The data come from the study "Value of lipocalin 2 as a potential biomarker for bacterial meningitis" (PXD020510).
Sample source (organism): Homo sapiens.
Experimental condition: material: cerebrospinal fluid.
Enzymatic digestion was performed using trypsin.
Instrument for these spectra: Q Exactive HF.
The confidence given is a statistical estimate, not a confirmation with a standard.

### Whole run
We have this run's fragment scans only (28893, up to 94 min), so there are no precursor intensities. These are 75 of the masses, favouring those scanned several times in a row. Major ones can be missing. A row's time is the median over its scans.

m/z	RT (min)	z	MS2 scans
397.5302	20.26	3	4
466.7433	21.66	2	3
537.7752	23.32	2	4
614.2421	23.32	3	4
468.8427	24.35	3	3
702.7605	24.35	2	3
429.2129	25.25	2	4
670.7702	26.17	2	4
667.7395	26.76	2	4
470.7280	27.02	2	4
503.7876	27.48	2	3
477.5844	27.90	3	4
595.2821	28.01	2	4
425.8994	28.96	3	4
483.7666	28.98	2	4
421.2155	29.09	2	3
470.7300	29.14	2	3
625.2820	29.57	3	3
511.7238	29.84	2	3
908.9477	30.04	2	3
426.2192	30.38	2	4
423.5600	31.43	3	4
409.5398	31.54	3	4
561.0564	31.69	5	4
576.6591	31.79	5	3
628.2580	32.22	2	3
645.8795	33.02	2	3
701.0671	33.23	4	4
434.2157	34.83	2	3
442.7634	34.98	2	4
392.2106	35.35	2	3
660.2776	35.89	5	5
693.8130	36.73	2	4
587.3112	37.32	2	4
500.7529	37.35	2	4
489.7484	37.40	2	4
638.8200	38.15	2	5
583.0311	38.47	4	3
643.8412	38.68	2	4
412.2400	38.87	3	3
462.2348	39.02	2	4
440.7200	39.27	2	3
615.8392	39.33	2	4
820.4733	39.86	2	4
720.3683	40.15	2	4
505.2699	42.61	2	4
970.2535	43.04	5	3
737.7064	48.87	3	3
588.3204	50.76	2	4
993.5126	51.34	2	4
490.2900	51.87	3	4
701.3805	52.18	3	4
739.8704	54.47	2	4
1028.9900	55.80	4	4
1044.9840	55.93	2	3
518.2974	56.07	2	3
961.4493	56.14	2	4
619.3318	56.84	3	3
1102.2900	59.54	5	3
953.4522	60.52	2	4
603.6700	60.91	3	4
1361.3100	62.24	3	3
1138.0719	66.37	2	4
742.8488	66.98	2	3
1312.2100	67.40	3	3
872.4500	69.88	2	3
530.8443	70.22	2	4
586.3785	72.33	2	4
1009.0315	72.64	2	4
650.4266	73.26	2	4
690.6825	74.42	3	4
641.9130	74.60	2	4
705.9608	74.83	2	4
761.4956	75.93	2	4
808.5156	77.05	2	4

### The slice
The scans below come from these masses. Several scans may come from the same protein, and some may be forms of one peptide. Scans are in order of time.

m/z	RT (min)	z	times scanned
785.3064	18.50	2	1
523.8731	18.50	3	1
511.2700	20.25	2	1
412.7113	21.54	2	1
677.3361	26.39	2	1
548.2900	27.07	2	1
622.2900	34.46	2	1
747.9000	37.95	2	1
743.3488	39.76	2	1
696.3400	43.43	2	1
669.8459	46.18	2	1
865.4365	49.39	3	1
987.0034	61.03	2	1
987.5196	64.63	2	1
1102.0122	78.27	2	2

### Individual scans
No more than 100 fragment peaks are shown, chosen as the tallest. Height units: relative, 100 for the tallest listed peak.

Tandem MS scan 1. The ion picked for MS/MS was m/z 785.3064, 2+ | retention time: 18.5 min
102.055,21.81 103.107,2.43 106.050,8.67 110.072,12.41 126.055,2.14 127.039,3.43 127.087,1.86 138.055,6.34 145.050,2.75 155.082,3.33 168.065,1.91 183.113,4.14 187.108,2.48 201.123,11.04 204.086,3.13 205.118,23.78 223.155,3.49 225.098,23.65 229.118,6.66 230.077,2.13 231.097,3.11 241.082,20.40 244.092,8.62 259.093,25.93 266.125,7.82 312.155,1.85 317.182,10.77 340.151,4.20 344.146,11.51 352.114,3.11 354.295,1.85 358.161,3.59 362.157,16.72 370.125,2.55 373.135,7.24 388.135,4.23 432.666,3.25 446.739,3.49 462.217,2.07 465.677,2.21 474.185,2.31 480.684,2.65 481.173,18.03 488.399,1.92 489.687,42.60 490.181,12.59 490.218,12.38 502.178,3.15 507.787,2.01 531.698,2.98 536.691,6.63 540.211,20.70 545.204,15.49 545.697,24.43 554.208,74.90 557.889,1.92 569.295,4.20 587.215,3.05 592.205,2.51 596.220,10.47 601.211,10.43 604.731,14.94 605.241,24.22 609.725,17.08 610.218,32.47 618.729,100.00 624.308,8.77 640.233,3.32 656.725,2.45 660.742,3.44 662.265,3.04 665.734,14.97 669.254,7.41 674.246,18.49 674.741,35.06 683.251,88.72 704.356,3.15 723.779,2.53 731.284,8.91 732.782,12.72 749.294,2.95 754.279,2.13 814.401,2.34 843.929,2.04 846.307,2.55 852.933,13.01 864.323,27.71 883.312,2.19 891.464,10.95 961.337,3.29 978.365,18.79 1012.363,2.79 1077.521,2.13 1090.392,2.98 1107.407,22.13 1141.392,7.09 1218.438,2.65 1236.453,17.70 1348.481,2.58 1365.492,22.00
Match: SHHQDGSDNEEEVS
Certainty: near certain
Explained peaks: 102.055 (immonium E); 106.050 (y1); 110.072 (immonium H); 187.108 (y2-H2O); 201.123 (int EV-CO); 205.118 (y2); 225.098 (b2); 229.118 (int EV); 230.077 (int DN); 231.097 (int EE-CO); 241.082 (int EE-H2O); 244.092 (int QD); 259.093 (int EE); 266.125 (int HQ); 340.151 (int EEV-H2O); 344.146 (b3-H2O); 358.161 (int EEV); 362.157 (b3); 370.125 (int EEE-H2O); 373.135 (int NEE); 388.135 (int EEE); 432.666 (b8++); 462.217 (a4); 480.684 (b9-H2O++); 481.173 (b9-NH3++); 489.687 (b9++); 490.218 (b4); 502.178 (int NEEE); 545.204 (b10-H2O++); 545.697 (b10-NH3++); 554.208 (b10++); 605.241 (b5); 609.725 (b11-H2O++); 610.218 (b11-NH3++); 618.729 (b11++); 662.265 (b6); 674.246 (b12-H2O++); 674.741 (b12-NH3++); 683.251 (b12++); 723.779 (b13-H2O++); 731.284 (b7-H2O); 732.782 (b13++); 749.294 (b7); 846.307 (b8-H2O); 864.323 (b8); 961.337 (b9-NH3); 978.365 (b9); 1090.392 (b10-NH3); 1107.407 (b10); 1218.438 (b11-H2O); 1236.453 (b11); 1365.492 (b12)

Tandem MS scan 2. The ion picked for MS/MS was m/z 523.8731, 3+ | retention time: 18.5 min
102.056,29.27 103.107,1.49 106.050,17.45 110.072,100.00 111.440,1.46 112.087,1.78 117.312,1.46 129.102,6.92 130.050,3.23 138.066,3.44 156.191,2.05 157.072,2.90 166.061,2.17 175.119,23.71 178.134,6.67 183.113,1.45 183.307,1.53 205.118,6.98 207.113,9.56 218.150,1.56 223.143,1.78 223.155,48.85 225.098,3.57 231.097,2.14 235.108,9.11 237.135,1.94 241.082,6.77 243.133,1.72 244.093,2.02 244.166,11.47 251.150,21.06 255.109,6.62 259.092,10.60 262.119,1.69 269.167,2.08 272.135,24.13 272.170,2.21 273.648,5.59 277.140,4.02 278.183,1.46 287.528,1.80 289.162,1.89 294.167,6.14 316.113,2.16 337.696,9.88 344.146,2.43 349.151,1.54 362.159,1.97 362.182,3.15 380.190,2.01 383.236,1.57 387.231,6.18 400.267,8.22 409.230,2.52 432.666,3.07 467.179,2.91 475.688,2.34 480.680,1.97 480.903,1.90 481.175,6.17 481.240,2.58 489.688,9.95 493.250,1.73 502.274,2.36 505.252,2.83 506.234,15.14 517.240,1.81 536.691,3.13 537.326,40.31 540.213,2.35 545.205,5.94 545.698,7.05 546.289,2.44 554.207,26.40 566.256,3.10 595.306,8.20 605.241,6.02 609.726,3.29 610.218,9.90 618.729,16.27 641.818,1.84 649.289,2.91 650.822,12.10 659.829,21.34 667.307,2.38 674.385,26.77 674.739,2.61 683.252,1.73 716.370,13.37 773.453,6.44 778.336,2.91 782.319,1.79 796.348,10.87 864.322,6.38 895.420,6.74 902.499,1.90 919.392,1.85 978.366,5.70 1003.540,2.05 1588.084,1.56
Same neutral mass as scan 1, in a different charge state and at about the same time. The peaks in common include scan 1's b8++, b9, b9++, b10++, b11++, b12++, y1 and y2.
Match: SHHQDGSDNEEEVS
Certainty: near certain
Explained peaks: 102.056 (immonium E); 106.050 (y1); 110.072 (immonium H); 205.118 (y2); 225.098 (b2); 344.146 (b3-H2O); 362.159 (b3); 432.666 (b8++); 480.680 (b9-H2O++); 481.175 (b9-NH3++); 489.688 (b9++); 545.205 (b10-H2O++); 545.698 (b10-NH3++); 554.207 (b10++); 605.241 (b5); 609.726 (b11-H2O++); 610.218 (b11-NH3++); 618.729 (b11++); 674.739 (b12-NH3++); 683.252 (b12++); 864.322 (b8); 978.366 (b9)

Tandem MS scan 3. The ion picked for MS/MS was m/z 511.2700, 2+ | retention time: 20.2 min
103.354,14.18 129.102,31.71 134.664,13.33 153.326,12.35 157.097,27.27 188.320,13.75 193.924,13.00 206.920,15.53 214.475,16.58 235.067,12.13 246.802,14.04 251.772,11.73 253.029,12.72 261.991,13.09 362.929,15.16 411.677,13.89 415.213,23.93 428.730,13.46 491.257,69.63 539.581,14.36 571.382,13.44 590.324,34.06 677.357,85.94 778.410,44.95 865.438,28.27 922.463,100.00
Match: VGSTSVQTSR
Certainty: near certain
Explained peaks: 129.102 (a2); 157.097 (b2); 491.257 (y4); 590.324 (y5); 677.357 (y6); 778.410 (y7); 865.438 (y8); 922.463 (y9)

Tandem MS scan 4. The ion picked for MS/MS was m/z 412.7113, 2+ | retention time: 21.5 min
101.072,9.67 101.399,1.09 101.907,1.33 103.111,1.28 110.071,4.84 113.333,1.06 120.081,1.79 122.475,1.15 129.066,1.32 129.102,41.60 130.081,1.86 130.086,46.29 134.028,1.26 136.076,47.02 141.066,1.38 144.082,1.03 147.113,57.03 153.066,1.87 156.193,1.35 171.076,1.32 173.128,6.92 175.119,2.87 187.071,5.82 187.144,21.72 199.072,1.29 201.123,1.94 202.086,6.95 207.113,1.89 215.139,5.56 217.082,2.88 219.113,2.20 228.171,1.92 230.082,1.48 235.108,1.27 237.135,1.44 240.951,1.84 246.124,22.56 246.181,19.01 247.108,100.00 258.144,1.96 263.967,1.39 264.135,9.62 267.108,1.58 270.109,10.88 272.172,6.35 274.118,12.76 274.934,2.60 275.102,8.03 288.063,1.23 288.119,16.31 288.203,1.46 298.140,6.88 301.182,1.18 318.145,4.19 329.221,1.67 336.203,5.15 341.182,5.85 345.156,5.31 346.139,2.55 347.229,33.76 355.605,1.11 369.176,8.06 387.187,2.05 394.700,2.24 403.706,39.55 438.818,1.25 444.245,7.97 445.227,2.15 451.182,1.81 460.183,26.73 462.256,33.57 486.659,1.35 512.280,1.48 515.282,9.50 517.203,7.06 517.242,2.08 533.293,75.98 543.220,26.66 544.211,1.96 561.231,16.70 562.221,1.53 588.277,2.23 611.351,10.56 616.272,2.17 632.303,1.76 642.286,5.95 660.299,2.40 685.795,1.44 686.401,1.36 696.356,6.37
Match: QYADTVK
Certainty: near certain
Explained peaks: 101.072 (a1); 129.102 (y1-H2O); 130.086 (y1-NH3); 136.076 (immonium Y); 147.113 (y1); 173.128 (int TV-CO); 187.071 (int AD); 199.072 (int DT-H2O); 201.123 (int TV); 207.113 (int YA-CO); 217.082 (int DT); 228.171 (y2-H2O); 235.108 (int YA); 246.181 (y2); 258.144 (y5-H2O++); 264.135 (a2); 270.109 (int ADT-H2O); 274.118 (b2-H2O); 275.102 (b2-NH3); 288.119 (int ADT); 329.221 (y3-H2O); 345.156 (b3-H2O); 346.139 (b3-NH3); 347.229 (y3); 387.187 (int ADTV); 403.706 (prec-H2O++); 444.245 (y4-H2O); 445.227 (y4-NH3); 451.182 (int YADT); 460.183 (b4-H2O); 462.256 (y4); 515.282 (y5-H2O); 533.293 (y5); 561.231 (b5-H2O); 660.299 (b6-H2O); 696.356 (y6)

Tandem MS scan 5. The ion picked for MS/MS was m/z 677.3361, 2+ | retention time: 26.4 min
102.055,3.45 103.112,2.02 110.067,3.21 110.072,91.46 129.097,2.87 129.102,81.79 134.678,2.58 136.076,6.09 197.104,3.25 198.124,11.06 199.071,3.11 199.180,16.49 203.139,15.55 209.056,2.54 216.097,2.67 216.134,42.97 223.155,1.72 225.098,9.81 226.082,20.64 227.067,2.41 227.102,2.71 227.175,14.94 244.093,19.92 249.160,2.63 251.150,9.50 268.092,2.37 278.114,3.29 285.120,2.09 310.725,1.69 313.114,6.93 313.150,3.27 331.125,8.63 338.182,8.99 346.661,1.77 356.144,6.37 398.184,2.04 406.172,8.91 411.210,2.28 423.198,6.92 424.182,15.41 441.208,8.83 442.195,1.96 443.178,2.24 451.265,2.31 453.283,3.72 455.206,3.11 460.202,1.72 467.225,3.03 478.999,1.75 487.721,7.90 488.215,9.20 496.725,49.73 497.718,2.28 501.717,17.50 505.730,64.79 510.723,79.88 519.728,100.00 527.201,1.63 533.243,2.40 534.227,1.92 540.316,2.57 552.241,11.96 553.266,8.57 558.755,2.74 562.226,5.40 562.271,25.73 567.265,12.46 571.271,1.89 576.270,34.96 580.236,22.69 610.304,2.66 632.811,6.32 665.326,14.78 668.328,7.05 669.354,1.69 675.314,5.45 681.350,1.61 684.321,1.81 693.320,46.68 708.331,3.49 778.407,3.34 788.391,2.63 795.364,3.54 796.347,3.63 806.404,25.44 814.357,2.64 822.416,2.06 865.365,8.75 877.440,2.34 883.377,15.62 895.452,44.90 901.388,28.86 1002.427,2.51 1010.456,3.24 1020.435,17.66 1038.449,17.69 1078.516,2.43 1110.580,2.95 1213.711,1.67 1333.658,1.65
Match: ENSKPEESHLLA
Certainty: near certain
Explained peaks: 102.055 (a1); 110.072 (immonium H); 197.104 (int SH-CO); 198.124 (int SK-H2O); 199.180 (int LL-CO); 203.139 (y2); 216.097 (a2); 216.134 (int SK); 223.155 (int HL-CO); 225.098 (int SH); 226.082 (b2-H2O); 227.067 (b2-NH3); 227.102 (int PE); 227.175 (int LL); 244.093 (b2); 251.150 (int HL); 313.114 (b3-H2O); 331.125 (b3); 338.182 (int SHL); 356.144 (int PEE); 441.208 (b4-H2O); 442.195 (b4-NH3); 443.178 (int PEES); 451.265 (int SHLL); 453.283 (y4); 467.225 (int ESHL); 510.723 (b9-H2O++); 519.728 (b9++); 540.316 (y5); 567.265 (b10-H2O++); 576.270 (b10++); 580.236 (int PEESH); 632.811 (b11++); 668.328 (prec-H2O++); 669.354 (y6); 693.320 (int PEESHL); 796.347 (b7-H2O); 814.357 (b7); 877.440 (y8-H2O); 883.377 (b8-H2O); 895.452 (y8); 901.388 (b8); 1010.456 (a9); 1020.435 (b9-H2O); 1038.449 (b9); 1110.580 (y10)

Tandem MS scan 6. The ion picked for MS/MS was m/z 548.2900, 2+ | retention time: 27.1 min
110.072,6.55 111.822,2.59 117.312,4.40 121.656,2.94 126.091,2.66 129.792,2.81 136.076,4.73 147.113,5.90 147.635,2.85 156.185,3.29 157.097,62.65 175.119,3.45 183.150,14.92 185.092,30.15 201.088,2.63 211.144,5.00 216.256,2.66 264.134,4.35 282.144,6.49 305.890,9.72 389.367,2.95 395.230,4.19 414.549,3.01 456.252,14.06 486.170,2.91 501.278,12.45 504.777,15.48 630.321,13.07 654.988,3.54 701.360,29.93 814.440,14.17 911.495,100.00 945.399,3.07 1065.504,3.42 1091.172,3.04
Match: SPPLAETGAPR
Certainty: near certain
Explained peaks: 157.097 (a2); 175.119 (y1); 183.150 (int PL-CO); 185.092 (b2); 201.088 (int AE); 211.144 (int PL); 264.134 (b3-H2O); 282.144 (b3); 395.230 (b4); 456.252 (y9++); 501.278 (y5); 504.777 (y10++); 630.321 (y6); 701.360 (y7); 814.440 (y8); 911.495 (y9)

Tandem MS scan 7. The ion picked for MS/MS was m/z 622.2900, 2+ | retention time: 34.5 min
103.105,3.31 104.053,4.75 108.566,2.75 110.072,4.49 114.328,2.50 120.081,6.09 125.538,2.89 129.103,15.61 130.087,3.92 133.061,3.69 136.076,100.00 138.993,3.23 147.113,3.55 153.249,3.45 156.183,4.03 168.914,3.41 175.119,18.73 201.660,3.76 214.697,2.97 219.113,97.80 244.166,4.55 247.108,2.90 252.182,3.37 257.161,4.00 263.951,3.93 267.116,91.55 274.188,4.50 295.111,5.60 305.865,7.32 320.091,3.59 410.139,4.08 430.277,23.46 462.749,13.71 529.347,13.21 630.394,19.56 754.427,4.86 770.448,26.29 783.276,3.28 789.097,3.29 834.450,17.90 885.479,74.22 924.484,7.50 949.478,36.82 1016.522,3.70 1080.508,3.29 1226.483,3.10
Match: YMDGM[+15.9949]TVGVVR
Certainty: very likely
Explained peaks: 104.053 (immonium M); 136.076 (immonium Y); 175.119 (y1); 257.161 (y2-NH3); 267.116 (a2); 274.188 (y2); 295.111 (b2); 320.091 (int DGM[+15.9949]); 410.139 (b3); 430.277 (y4); 529.347 (y5); 630.394 (y6); 770.448 (y8-CH4SO); 834.450 (y8); 885.479 (y9-CH4SO); 949.478 (y9); 1016.522 (y10-CH4SO)

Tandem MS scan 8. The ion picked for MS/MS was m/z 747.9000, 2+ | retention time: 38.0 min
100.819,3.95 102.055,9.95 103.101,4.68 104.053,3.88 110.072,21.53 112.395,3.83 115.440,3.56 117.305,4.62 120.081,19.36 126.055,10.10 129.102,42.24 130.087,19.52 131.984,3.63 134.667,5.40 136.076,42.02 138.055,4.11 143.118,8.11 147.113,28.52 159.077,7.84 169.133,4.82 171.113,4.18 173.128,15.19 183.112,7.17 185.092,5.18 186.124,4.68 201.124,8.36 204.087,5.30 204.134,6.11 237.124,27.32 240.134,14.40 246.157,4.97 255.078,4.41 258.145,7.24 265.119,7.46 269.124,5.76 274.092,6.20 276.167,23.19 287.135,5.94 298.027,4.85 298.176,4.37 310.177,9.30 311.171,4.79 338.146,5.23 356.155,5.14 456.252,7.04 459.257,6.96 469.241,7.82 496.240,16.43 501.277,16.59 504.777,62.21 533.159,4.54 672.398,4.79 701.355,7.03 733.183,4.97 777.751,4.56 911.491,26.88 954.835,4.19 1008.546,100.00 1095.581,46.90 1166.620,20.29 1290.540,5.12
Compared with scan 6, this peptide measures about 399.22 Da heavier. The peaks in common include that scan's y5, y7, y9, y9++ and y10++.
Match: GLSAASPPLAETGAPR
Certainty: near certain
Explained peaks: 102.055 (immonium E); 143.118 (a2); 159.077 (int SA); 171.113 (b2); 173.128 (int LS-CO); 183.112 (int LS-H2O); 185.092 (int SP); 201.124 (int LS); 240.134 (b3-H2O); 258.145 (b3); 311.171 (b4-H2O); 456.252 (y9++); 469.241 (b6-H2O); 501.277 (y5); 504.777 (y10++); 701.355 (y7); 911.491 (y9); 1008.546 (y10); 1166.620 (y12)

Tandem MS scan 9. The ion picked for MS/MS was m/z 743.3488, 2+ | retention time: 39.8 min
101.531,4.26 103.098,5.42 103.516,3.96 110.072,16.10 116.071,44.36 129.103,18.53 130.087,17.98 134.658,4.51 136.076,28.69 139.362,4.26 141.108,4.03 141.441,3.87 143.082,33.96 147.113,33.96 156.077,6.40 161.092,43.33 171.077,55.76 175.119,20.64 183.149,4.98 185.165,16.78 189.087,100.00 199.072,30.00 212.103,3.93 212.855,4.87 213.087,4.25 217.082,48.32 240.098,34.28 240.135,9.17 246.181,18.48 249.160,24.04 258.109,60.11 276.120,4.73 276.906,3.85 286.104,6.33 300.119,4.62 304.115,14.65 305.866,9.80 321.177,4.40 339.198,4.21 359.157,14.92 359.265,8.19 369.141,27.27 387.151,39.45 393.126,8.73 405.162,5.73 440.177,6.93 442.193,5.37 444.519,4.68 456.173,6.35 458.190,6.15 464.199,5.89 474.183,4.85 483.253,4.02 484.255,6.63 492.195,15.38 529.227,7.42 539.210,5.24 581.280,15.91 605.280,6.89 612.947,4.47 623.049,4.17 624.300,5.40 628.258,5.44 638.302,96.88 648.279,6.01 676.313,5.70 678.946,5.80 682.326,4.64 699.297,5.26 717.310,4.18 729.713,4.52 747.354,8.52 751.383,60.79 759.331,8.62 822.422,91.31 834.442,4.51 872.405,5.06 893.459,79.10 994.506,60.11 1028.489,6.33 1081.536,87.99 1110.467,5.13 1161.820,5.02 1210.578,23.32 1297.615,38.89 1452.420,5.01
Match: STSESTAALGC[+119.0041]LVK
Certainty: toss-up
Explained peaks: 129.103 (y1-H2O); 130.087 (y1-NH3); 143.082 (int AA); 147.113 (y1); 161.092 (a2); 171.077 (b2-H2O); 189.087 (b2); 199.072 (int SE-H2O); 217.082 (int SE); 246.181 (y2); 258.109 (b3-H2O); 276.120 (b3); 286.104 (int SES-H2O); 304.115 (int SES); 359.265 (y3); 387.151 (b4-H2O); 393.126 (int LGC[+119.0041]); 405.162 (b4); 464.199 (a5); 474.183 (b5-H2O); 492.195 (b5); 581.280 (y4); 638.302 (y5); 717.310 (b8-H2O); 751.383 (y6); 822.422 (y7); 893.459 (y8); 994.506 (y9); 1081.536 (y10); 1210.578 (y11); 1297.615 (y12)

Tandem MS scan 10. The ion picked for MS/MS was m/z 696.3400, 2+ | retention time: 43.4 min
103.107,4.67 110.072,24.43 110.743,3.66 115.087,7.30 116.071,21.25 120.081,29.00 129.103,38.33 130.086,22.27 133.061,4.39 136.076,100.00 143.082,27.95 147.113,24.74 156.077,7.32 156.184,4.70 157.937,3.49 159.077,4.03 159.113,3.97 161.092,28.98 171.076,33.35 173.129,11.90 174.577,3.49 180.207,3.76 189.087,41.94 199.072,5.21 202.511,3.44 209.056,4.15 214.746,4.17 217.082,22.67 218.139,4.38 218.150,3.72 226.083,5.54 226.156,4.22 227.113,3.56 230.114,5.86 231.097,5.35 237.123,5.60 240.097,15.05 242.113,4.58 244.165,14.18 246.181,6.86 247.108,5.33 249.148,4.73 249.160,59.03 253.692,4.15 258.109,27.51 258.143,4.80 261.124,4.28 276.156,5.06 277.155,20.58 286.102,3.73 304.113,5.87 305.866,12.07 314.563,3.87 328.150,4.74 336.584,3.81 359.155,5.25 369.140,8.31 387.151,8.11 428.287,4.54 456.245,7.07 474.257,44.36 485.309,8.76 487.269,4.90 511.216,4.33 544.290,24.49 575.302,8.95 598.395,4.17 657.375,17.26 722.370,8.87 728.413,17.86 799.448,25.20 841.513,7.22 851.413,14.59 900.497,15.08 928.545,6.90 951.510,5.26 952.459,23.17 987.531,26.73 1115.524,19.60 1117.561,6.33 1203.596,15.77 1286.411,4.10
Match: LYYTEFTPTEK
Certainty: near certain
Explained peaks: 120.081 (immonium F); 129.103 (y1-H2O); 130.086 (y1-NH3); 136.076 (immonium Y); 147.113 (y1); 249.160 (a2); 258.143 (y2-H2O); 276.156 (y2); 277.155 (b2); 328.150 (int PTE); 456.245 (y4-H2O); 474.257 (y4); 575.302 (y5); 722.370 (y6); 851.413 (y7); 952.459 (y8); 1115.524 (y9)

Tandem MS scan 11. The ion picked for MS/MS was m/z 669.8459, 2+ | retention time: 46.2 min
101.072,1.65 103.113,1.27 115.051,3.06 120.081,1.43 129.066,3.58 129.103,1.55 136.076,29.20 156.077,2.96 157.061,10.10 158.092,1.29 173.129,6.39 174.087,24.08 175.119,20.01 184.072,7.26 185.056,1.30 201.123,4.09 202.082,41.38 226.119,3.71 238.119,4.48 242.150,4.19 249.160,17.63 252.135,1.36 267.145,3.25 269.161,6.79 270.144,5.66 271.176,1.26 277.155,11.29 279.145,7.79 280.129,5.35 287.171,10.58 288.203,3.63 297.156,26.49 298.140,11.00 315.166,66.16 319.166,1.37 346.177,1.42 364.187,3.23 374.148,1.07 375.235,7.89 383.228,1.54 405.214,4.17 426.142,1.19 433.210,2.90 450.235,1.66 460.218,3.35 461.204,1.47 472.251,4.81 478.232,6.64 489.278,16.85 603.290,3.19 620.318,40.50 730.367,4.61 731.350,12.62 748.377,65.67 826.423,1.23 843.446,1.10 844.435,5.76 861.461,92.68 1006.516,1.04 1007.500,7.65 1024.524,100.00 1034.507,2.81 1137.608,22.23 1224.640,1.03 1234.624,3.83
Match: NSLYLQMNSLR
Certainty: near certain
Explained peaks: 101.072 (immonium Q); 136.076 (immonium Y); 158.092 (y1-NH3); 173.129 (int SL-CO); 174.087 (a2); 175.119 (y1); 184.072 (b2-H2O); 185.056 (b2-NH3); 201.123 (int SL); 202.082 (b2); 242.150 (int LQ); 249.160 (int LY-CO); 271.176 (y2-NH3); 277.155 (int LY); 287.171 (a3); 288.203 (y2); 297.156 (b3-H2O); 298.140 (b3-NH3); 315.166 (b3); 346.177 (int SLY-H2O); 364.187 (int SLY); 374.148 (int QMN); 375.235 (y3); 405.214 (int YLQ); 450.235 (a4); 460.218 (b4-H2O); 461.204 (b4-NH3); 472.251 (y4-NH3); 478.232 (b4); 489.278 (y4); 603.290 (y5-NH3); 620.318 (y5); 730.367 (y6-H2O); 731.350 (y6-NH3); 748.377 (y6); 843.446 (y7-H2O); 844.435 (y7-NH3); 861.461 (y7); 1006.516 (y8-H2O); 1007.500 (y8-NH3); 1024.524 (y8); 1137.608 (y9); 1224.640 (y10)

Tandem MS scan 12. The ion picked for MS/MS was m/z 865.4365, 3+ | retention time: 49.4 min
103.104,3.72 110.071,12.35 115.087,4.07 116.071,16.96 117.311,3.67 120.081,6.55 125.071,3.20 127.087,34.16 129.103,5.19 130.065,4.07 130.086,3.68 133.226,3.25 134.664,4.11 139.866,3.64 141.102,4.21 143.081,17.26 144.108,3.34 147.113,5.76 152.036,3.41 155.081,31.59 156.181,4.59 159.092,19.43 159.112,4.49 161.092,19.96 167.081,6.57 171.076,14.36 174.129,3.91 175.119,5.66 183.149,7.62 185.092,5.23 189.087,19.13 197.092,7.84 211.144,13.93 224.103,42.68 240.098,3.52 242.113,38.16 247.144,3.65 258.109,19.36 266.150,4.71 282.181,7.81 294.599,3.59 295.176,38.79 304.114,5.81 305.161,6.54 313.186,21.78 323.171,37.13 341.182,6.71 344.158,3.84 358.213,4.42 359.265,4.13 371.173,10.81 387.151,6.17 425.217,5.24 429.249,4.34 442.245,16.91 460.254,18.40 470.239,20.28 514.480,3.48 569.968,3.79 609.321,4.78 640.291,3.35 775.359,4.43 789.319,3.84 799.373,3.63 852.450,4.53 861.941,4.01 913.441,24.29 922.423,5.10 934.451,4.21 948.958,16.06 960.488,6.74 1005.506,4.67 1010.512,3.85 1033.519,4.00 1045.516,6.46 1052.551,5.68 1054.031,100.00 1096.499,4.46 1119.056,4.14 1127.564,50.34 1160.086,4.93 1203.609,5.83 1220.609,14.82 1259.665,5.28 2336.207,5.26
Match: GPSVFPLAP[+15.9949]CSRSTSESTAALGCLVK
Certainty: long shot
Explained peaks: 115.087 (int AA-CO); 120.081 (immonium F); 127.087 (a2); 129.103 (y1-H2O); 130.086 (y1-NH3); 143.081 (int AA); 147.113 (y1); 155.081 (b2); 161.092 (int ST-CO); 167.081 (int PS-H2O); 171.076 (int ST-H2O); 183.149 (int PL-CO); 185.092 (int PS); 189.087 (int ST); 211.144 (int PL); 224.103 (b3-H2O); 242.113 (b3); 247.144 (int VF); 282.181 (int PLA); 304.114 (int SES); 313.186 (a4); 323.171 (b4-H2O); 341.182 (b4); 358.213 (int FPL); 359.265 (y3); 429.249 (y9-H2O++); 470.239 (b5-H2O); 913.441 (y18++); 948.958 (y19++); 1005.506 (y20++); 1045.516 (y21-NH3++); 1054.031 (y21++); 1119.056 (y22-NH3++); 1127.564 (y22++); 1220.609 (y24++)

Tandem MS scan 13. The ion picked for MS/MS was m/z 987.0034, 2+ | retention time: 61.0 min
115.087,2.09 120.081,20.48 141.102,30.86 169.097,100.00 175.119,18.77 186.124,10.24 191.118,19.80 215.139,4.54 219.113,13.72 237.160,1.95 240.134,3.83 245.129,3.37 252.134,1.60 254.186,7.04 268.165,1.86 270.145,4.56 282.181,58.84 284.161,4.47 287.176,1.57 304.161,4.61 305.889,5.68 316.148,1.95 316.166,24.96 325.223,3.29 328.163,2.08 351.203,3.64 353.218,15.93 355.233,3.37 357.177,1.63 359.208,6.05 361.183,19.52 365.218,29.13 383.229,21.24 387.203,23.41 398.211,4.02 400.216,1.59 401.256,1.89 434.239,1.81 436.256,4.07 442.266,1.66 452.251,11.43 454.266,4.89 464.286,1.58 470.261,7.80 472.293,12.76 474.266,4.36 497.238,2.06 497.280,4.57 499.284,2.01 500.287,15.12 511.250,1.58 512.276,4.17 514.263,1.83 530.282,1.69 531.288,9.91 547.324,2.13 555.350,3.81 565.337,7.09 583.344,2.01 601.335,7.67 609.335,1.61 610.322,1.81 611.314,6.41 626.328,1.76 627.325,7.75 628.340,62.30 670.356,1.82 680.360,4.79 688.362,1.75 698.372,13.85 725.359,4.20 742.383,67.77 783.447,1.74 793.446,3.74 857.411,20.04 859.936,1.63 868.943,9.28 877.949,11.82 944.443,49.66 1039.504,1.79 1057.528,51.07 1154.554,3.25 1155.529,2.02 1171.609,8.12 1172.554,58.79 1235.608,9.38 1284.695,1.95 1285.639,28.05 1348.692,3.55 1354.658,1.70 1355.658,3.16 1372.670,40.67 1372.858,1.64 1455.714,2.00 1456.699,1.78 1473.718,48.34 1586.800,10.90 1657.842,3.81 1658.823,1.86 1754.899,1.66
Match: AFPALTSLDLSDNPGLGER
Certainty: near certain
Explained peaks: 120.081 (immonium F); 141.102 (int PA-CO); 169.097 (int PA); 175.119 (y1); 191.118 (a2); 215.139 (int LT); 219.113 (b2); 245.129 (int FP); 268.165 (int PGL); 282.181 (int PAL); 304.161 (y2); 316.148 (int SLD); 316.166 (b3); 357.177 (int GLGE); 359.208 (a4); 361.183 (y3); 383.229 (int PALT); 387.203 (b4); 470.261 (int PALTS); 472.293 (a5); 474.266 (y4); 500.287 (b5); 514.263 (y5-NH3); 531.288 (y5); 583.344 (int PALTSL); 601.335 (b6); 611.314 (y6-NH3); 628.340 (y6); 670.356 (b7-H2O); 688.362 (b7); 725.359 (y7-NH3); 742.383 (y7); 783.447 (b8-H2O); 857.411 (y8); 868.943 (y17-H2O++); 877.949 (y17++); 944.443 (y9); 1057.528 (y10); 1154.554 (y11-H2O); 1155.529 (y11-NH3); 1172.554 (y11); 1285.639 (y12); 1354.658 (y13-H2O); 1372.670 (y13); 1455.714 (y14-H2O); 1456.699 (y14-NH3); 1473.718 (y14); 1586.800 (y15); 1657.842 (y16); 1754.899 (y17)

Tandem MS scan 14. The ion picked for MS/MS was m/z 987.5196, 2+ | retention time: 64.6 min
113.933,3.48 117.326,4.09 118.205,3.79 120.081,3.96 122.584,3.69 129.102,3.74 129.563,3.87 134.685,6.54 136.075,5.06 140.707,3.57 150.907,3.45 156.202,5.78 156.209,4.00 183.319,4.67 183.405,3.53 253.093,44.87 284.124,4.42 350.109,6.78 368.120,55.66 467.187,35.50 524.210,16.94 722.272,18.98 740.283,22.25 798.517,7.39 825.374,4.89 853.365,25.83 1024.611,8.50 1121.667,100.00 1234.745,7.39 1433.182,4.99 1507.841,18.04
Match: DHDVGSELPPEGVLGALLR
Certainty: very likely
Explained peaks: 253.093 (b2); 284.124 (int PEG); 350.109 (b3-H2O); 368.120 (b3); 467.187 (b4); 524.210 (b5); 722.272 (b7-H2O); 740.283 (b7); 798.517 (y8); 825.374 (a8); 853.365 (b8); 1024.611 (y10); 1121.667 (y11); 1234.745 (y12); 1507.841 (y15)

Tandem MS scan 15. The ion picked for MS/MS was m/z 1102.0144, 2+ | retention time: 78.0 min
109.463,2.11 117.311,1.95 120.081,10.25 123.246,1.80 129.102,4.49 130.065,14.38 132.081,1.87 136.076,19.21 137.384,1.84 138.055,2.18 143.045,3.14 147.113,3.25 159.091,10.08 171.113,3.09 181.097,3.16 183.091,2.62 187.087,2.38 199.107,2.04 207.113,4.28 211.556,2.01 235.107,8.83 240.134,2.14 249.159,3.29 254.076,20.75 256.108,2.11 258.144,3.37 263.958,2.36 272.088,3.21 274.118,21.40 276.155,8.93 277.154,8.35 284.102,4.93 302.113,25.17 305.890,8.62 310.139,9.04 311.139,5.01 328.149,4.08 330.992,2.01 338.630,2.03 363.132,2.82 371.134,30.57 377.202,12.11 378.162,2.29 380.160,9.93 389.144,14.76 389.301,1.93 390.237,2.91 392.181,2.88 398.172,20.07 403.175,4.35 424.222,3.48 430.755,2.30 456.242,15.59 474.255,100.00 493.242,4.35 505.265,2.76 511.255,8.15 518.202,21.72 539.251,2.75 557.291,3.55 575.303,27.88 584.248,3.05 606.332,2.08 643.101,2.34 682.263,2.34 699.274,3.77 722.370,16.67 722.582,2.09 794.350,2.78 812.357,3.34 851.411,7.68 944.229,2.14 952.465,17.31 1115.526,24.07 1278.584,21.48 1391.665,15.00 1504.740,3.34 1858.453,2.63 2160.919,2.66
Relative to scan 10, the neutral mass is about 811.35 Da heavier. Shared peaks include scan 10's y1, y2, y4, y5, y6, y7, y8 and y9.
Match: DWSFYLLYYTEFTPTEK
Certainty: near certain
Explained peaks: 120.081 (immonium F); 129.102 (y1-H2O); 136.076 (immonium Y); 147.113 (y1); 159.091 (immonium W); 171.113 (int TP-CO); 181.097 (int TP-H2O); 199.107 (int TP); 207.113 (int SF-CO); 235.107 (int SF); 249.159 (int YL-CO); 258.144 (y2-H2O); 274.118 (a2); 276.155 (y2); 277.154 (int YL); 284.102 (b2-H2O); 302.113 (b2); 310.139 (int PTE-H2O); 311.139 (int FY); 328.149 (int PTE); 371.134 (b3-H2O); 377.202 (y3); 378.162 (int TEF); 380.160 (int SFY-H2O); 389.144 (b3); 390.237 (int YLL); 398.172 (int SFY); 424.222 (int FYL); 456.242 (y4-H2O); 474.255 (y4); 511.255 (int SFYL); 518.202 (b4-H2O); 557.291 (y5-H2O); 575.303 (y5); 584.248 (int WSFY); 699.274 (b5); 722.370 (y6); 794.350 (b6-H2O); 812.357 (b6); 851.411 (y7); 952.465 (y8); 1115.526 (y9); 1278.584 (y10); 1391.665 (y11); 1504.740 (y12)

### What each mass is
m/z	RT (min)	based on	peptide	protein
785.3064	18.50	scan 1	SHHQDGSDNEEEVS	PENK
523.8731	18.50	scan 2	SHHQDGSDNEEEVS	PENK
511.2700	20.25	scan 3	VGSTSVQTSR	C1S
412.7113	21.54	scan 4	QYADTVK	CD14
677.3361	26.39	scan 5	ENSKPEESHLLA	PENK
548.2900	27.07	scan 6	SPPLAETGAPR	PCSK1N
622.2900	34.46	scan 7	YMDGM[+15.9949]TVGVVR	FBLN1
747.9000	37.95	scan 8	GLSAASPPLAETGAPR	PCSK1N
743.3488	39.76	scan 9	STSESTAALGC[+119.0041]LVK (only a guess)	IGHG2 (or a close relative), if the peptide is right
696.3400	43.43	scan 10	LYYTEFTPTEK	B2M
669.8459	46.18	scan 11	NSLYLQMNSLR	IGHV3-7 (or a close relative)
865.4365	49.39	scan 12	GPSVFPLAP[+15.9949]CSRSTSESTAALGCLVK (only a guess)	IGHG2 (or a close relative), if the peptide is right
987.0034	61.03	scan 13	AFPALTSLDLSDNPGLGER	CD14
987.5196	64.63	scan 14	DHDVGSELPPEGVLGALLR	PCSK1N
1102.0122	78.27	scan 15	DWSFYLLYYTEFTPTEK	B2M

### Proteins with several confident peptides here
- Scans 1, 2 and 5: 2 peptides of Proenkephalin-A (PENK, P01210). These scans cover residues 86-97 and 170-183 of its 267 residues.
- Scans 4 and 13: 2 peptides of Monocyte differentiation antigen CD14 (CD14, P08571). These scans cover residues 81-87 and 192-210 of its 375 residues.
- Scans 6, 8 and 14: 3 peptides of ProSAAS (PCSK1N, Q9UHG2). These scans cover residues 42-57 and 223-241 of its 260 residues.
- Scans 10 and 15: 2 peptides of Beta-2-microglobulin (B2M, P61769). These scans cover residues 79-95 of its 119 residues.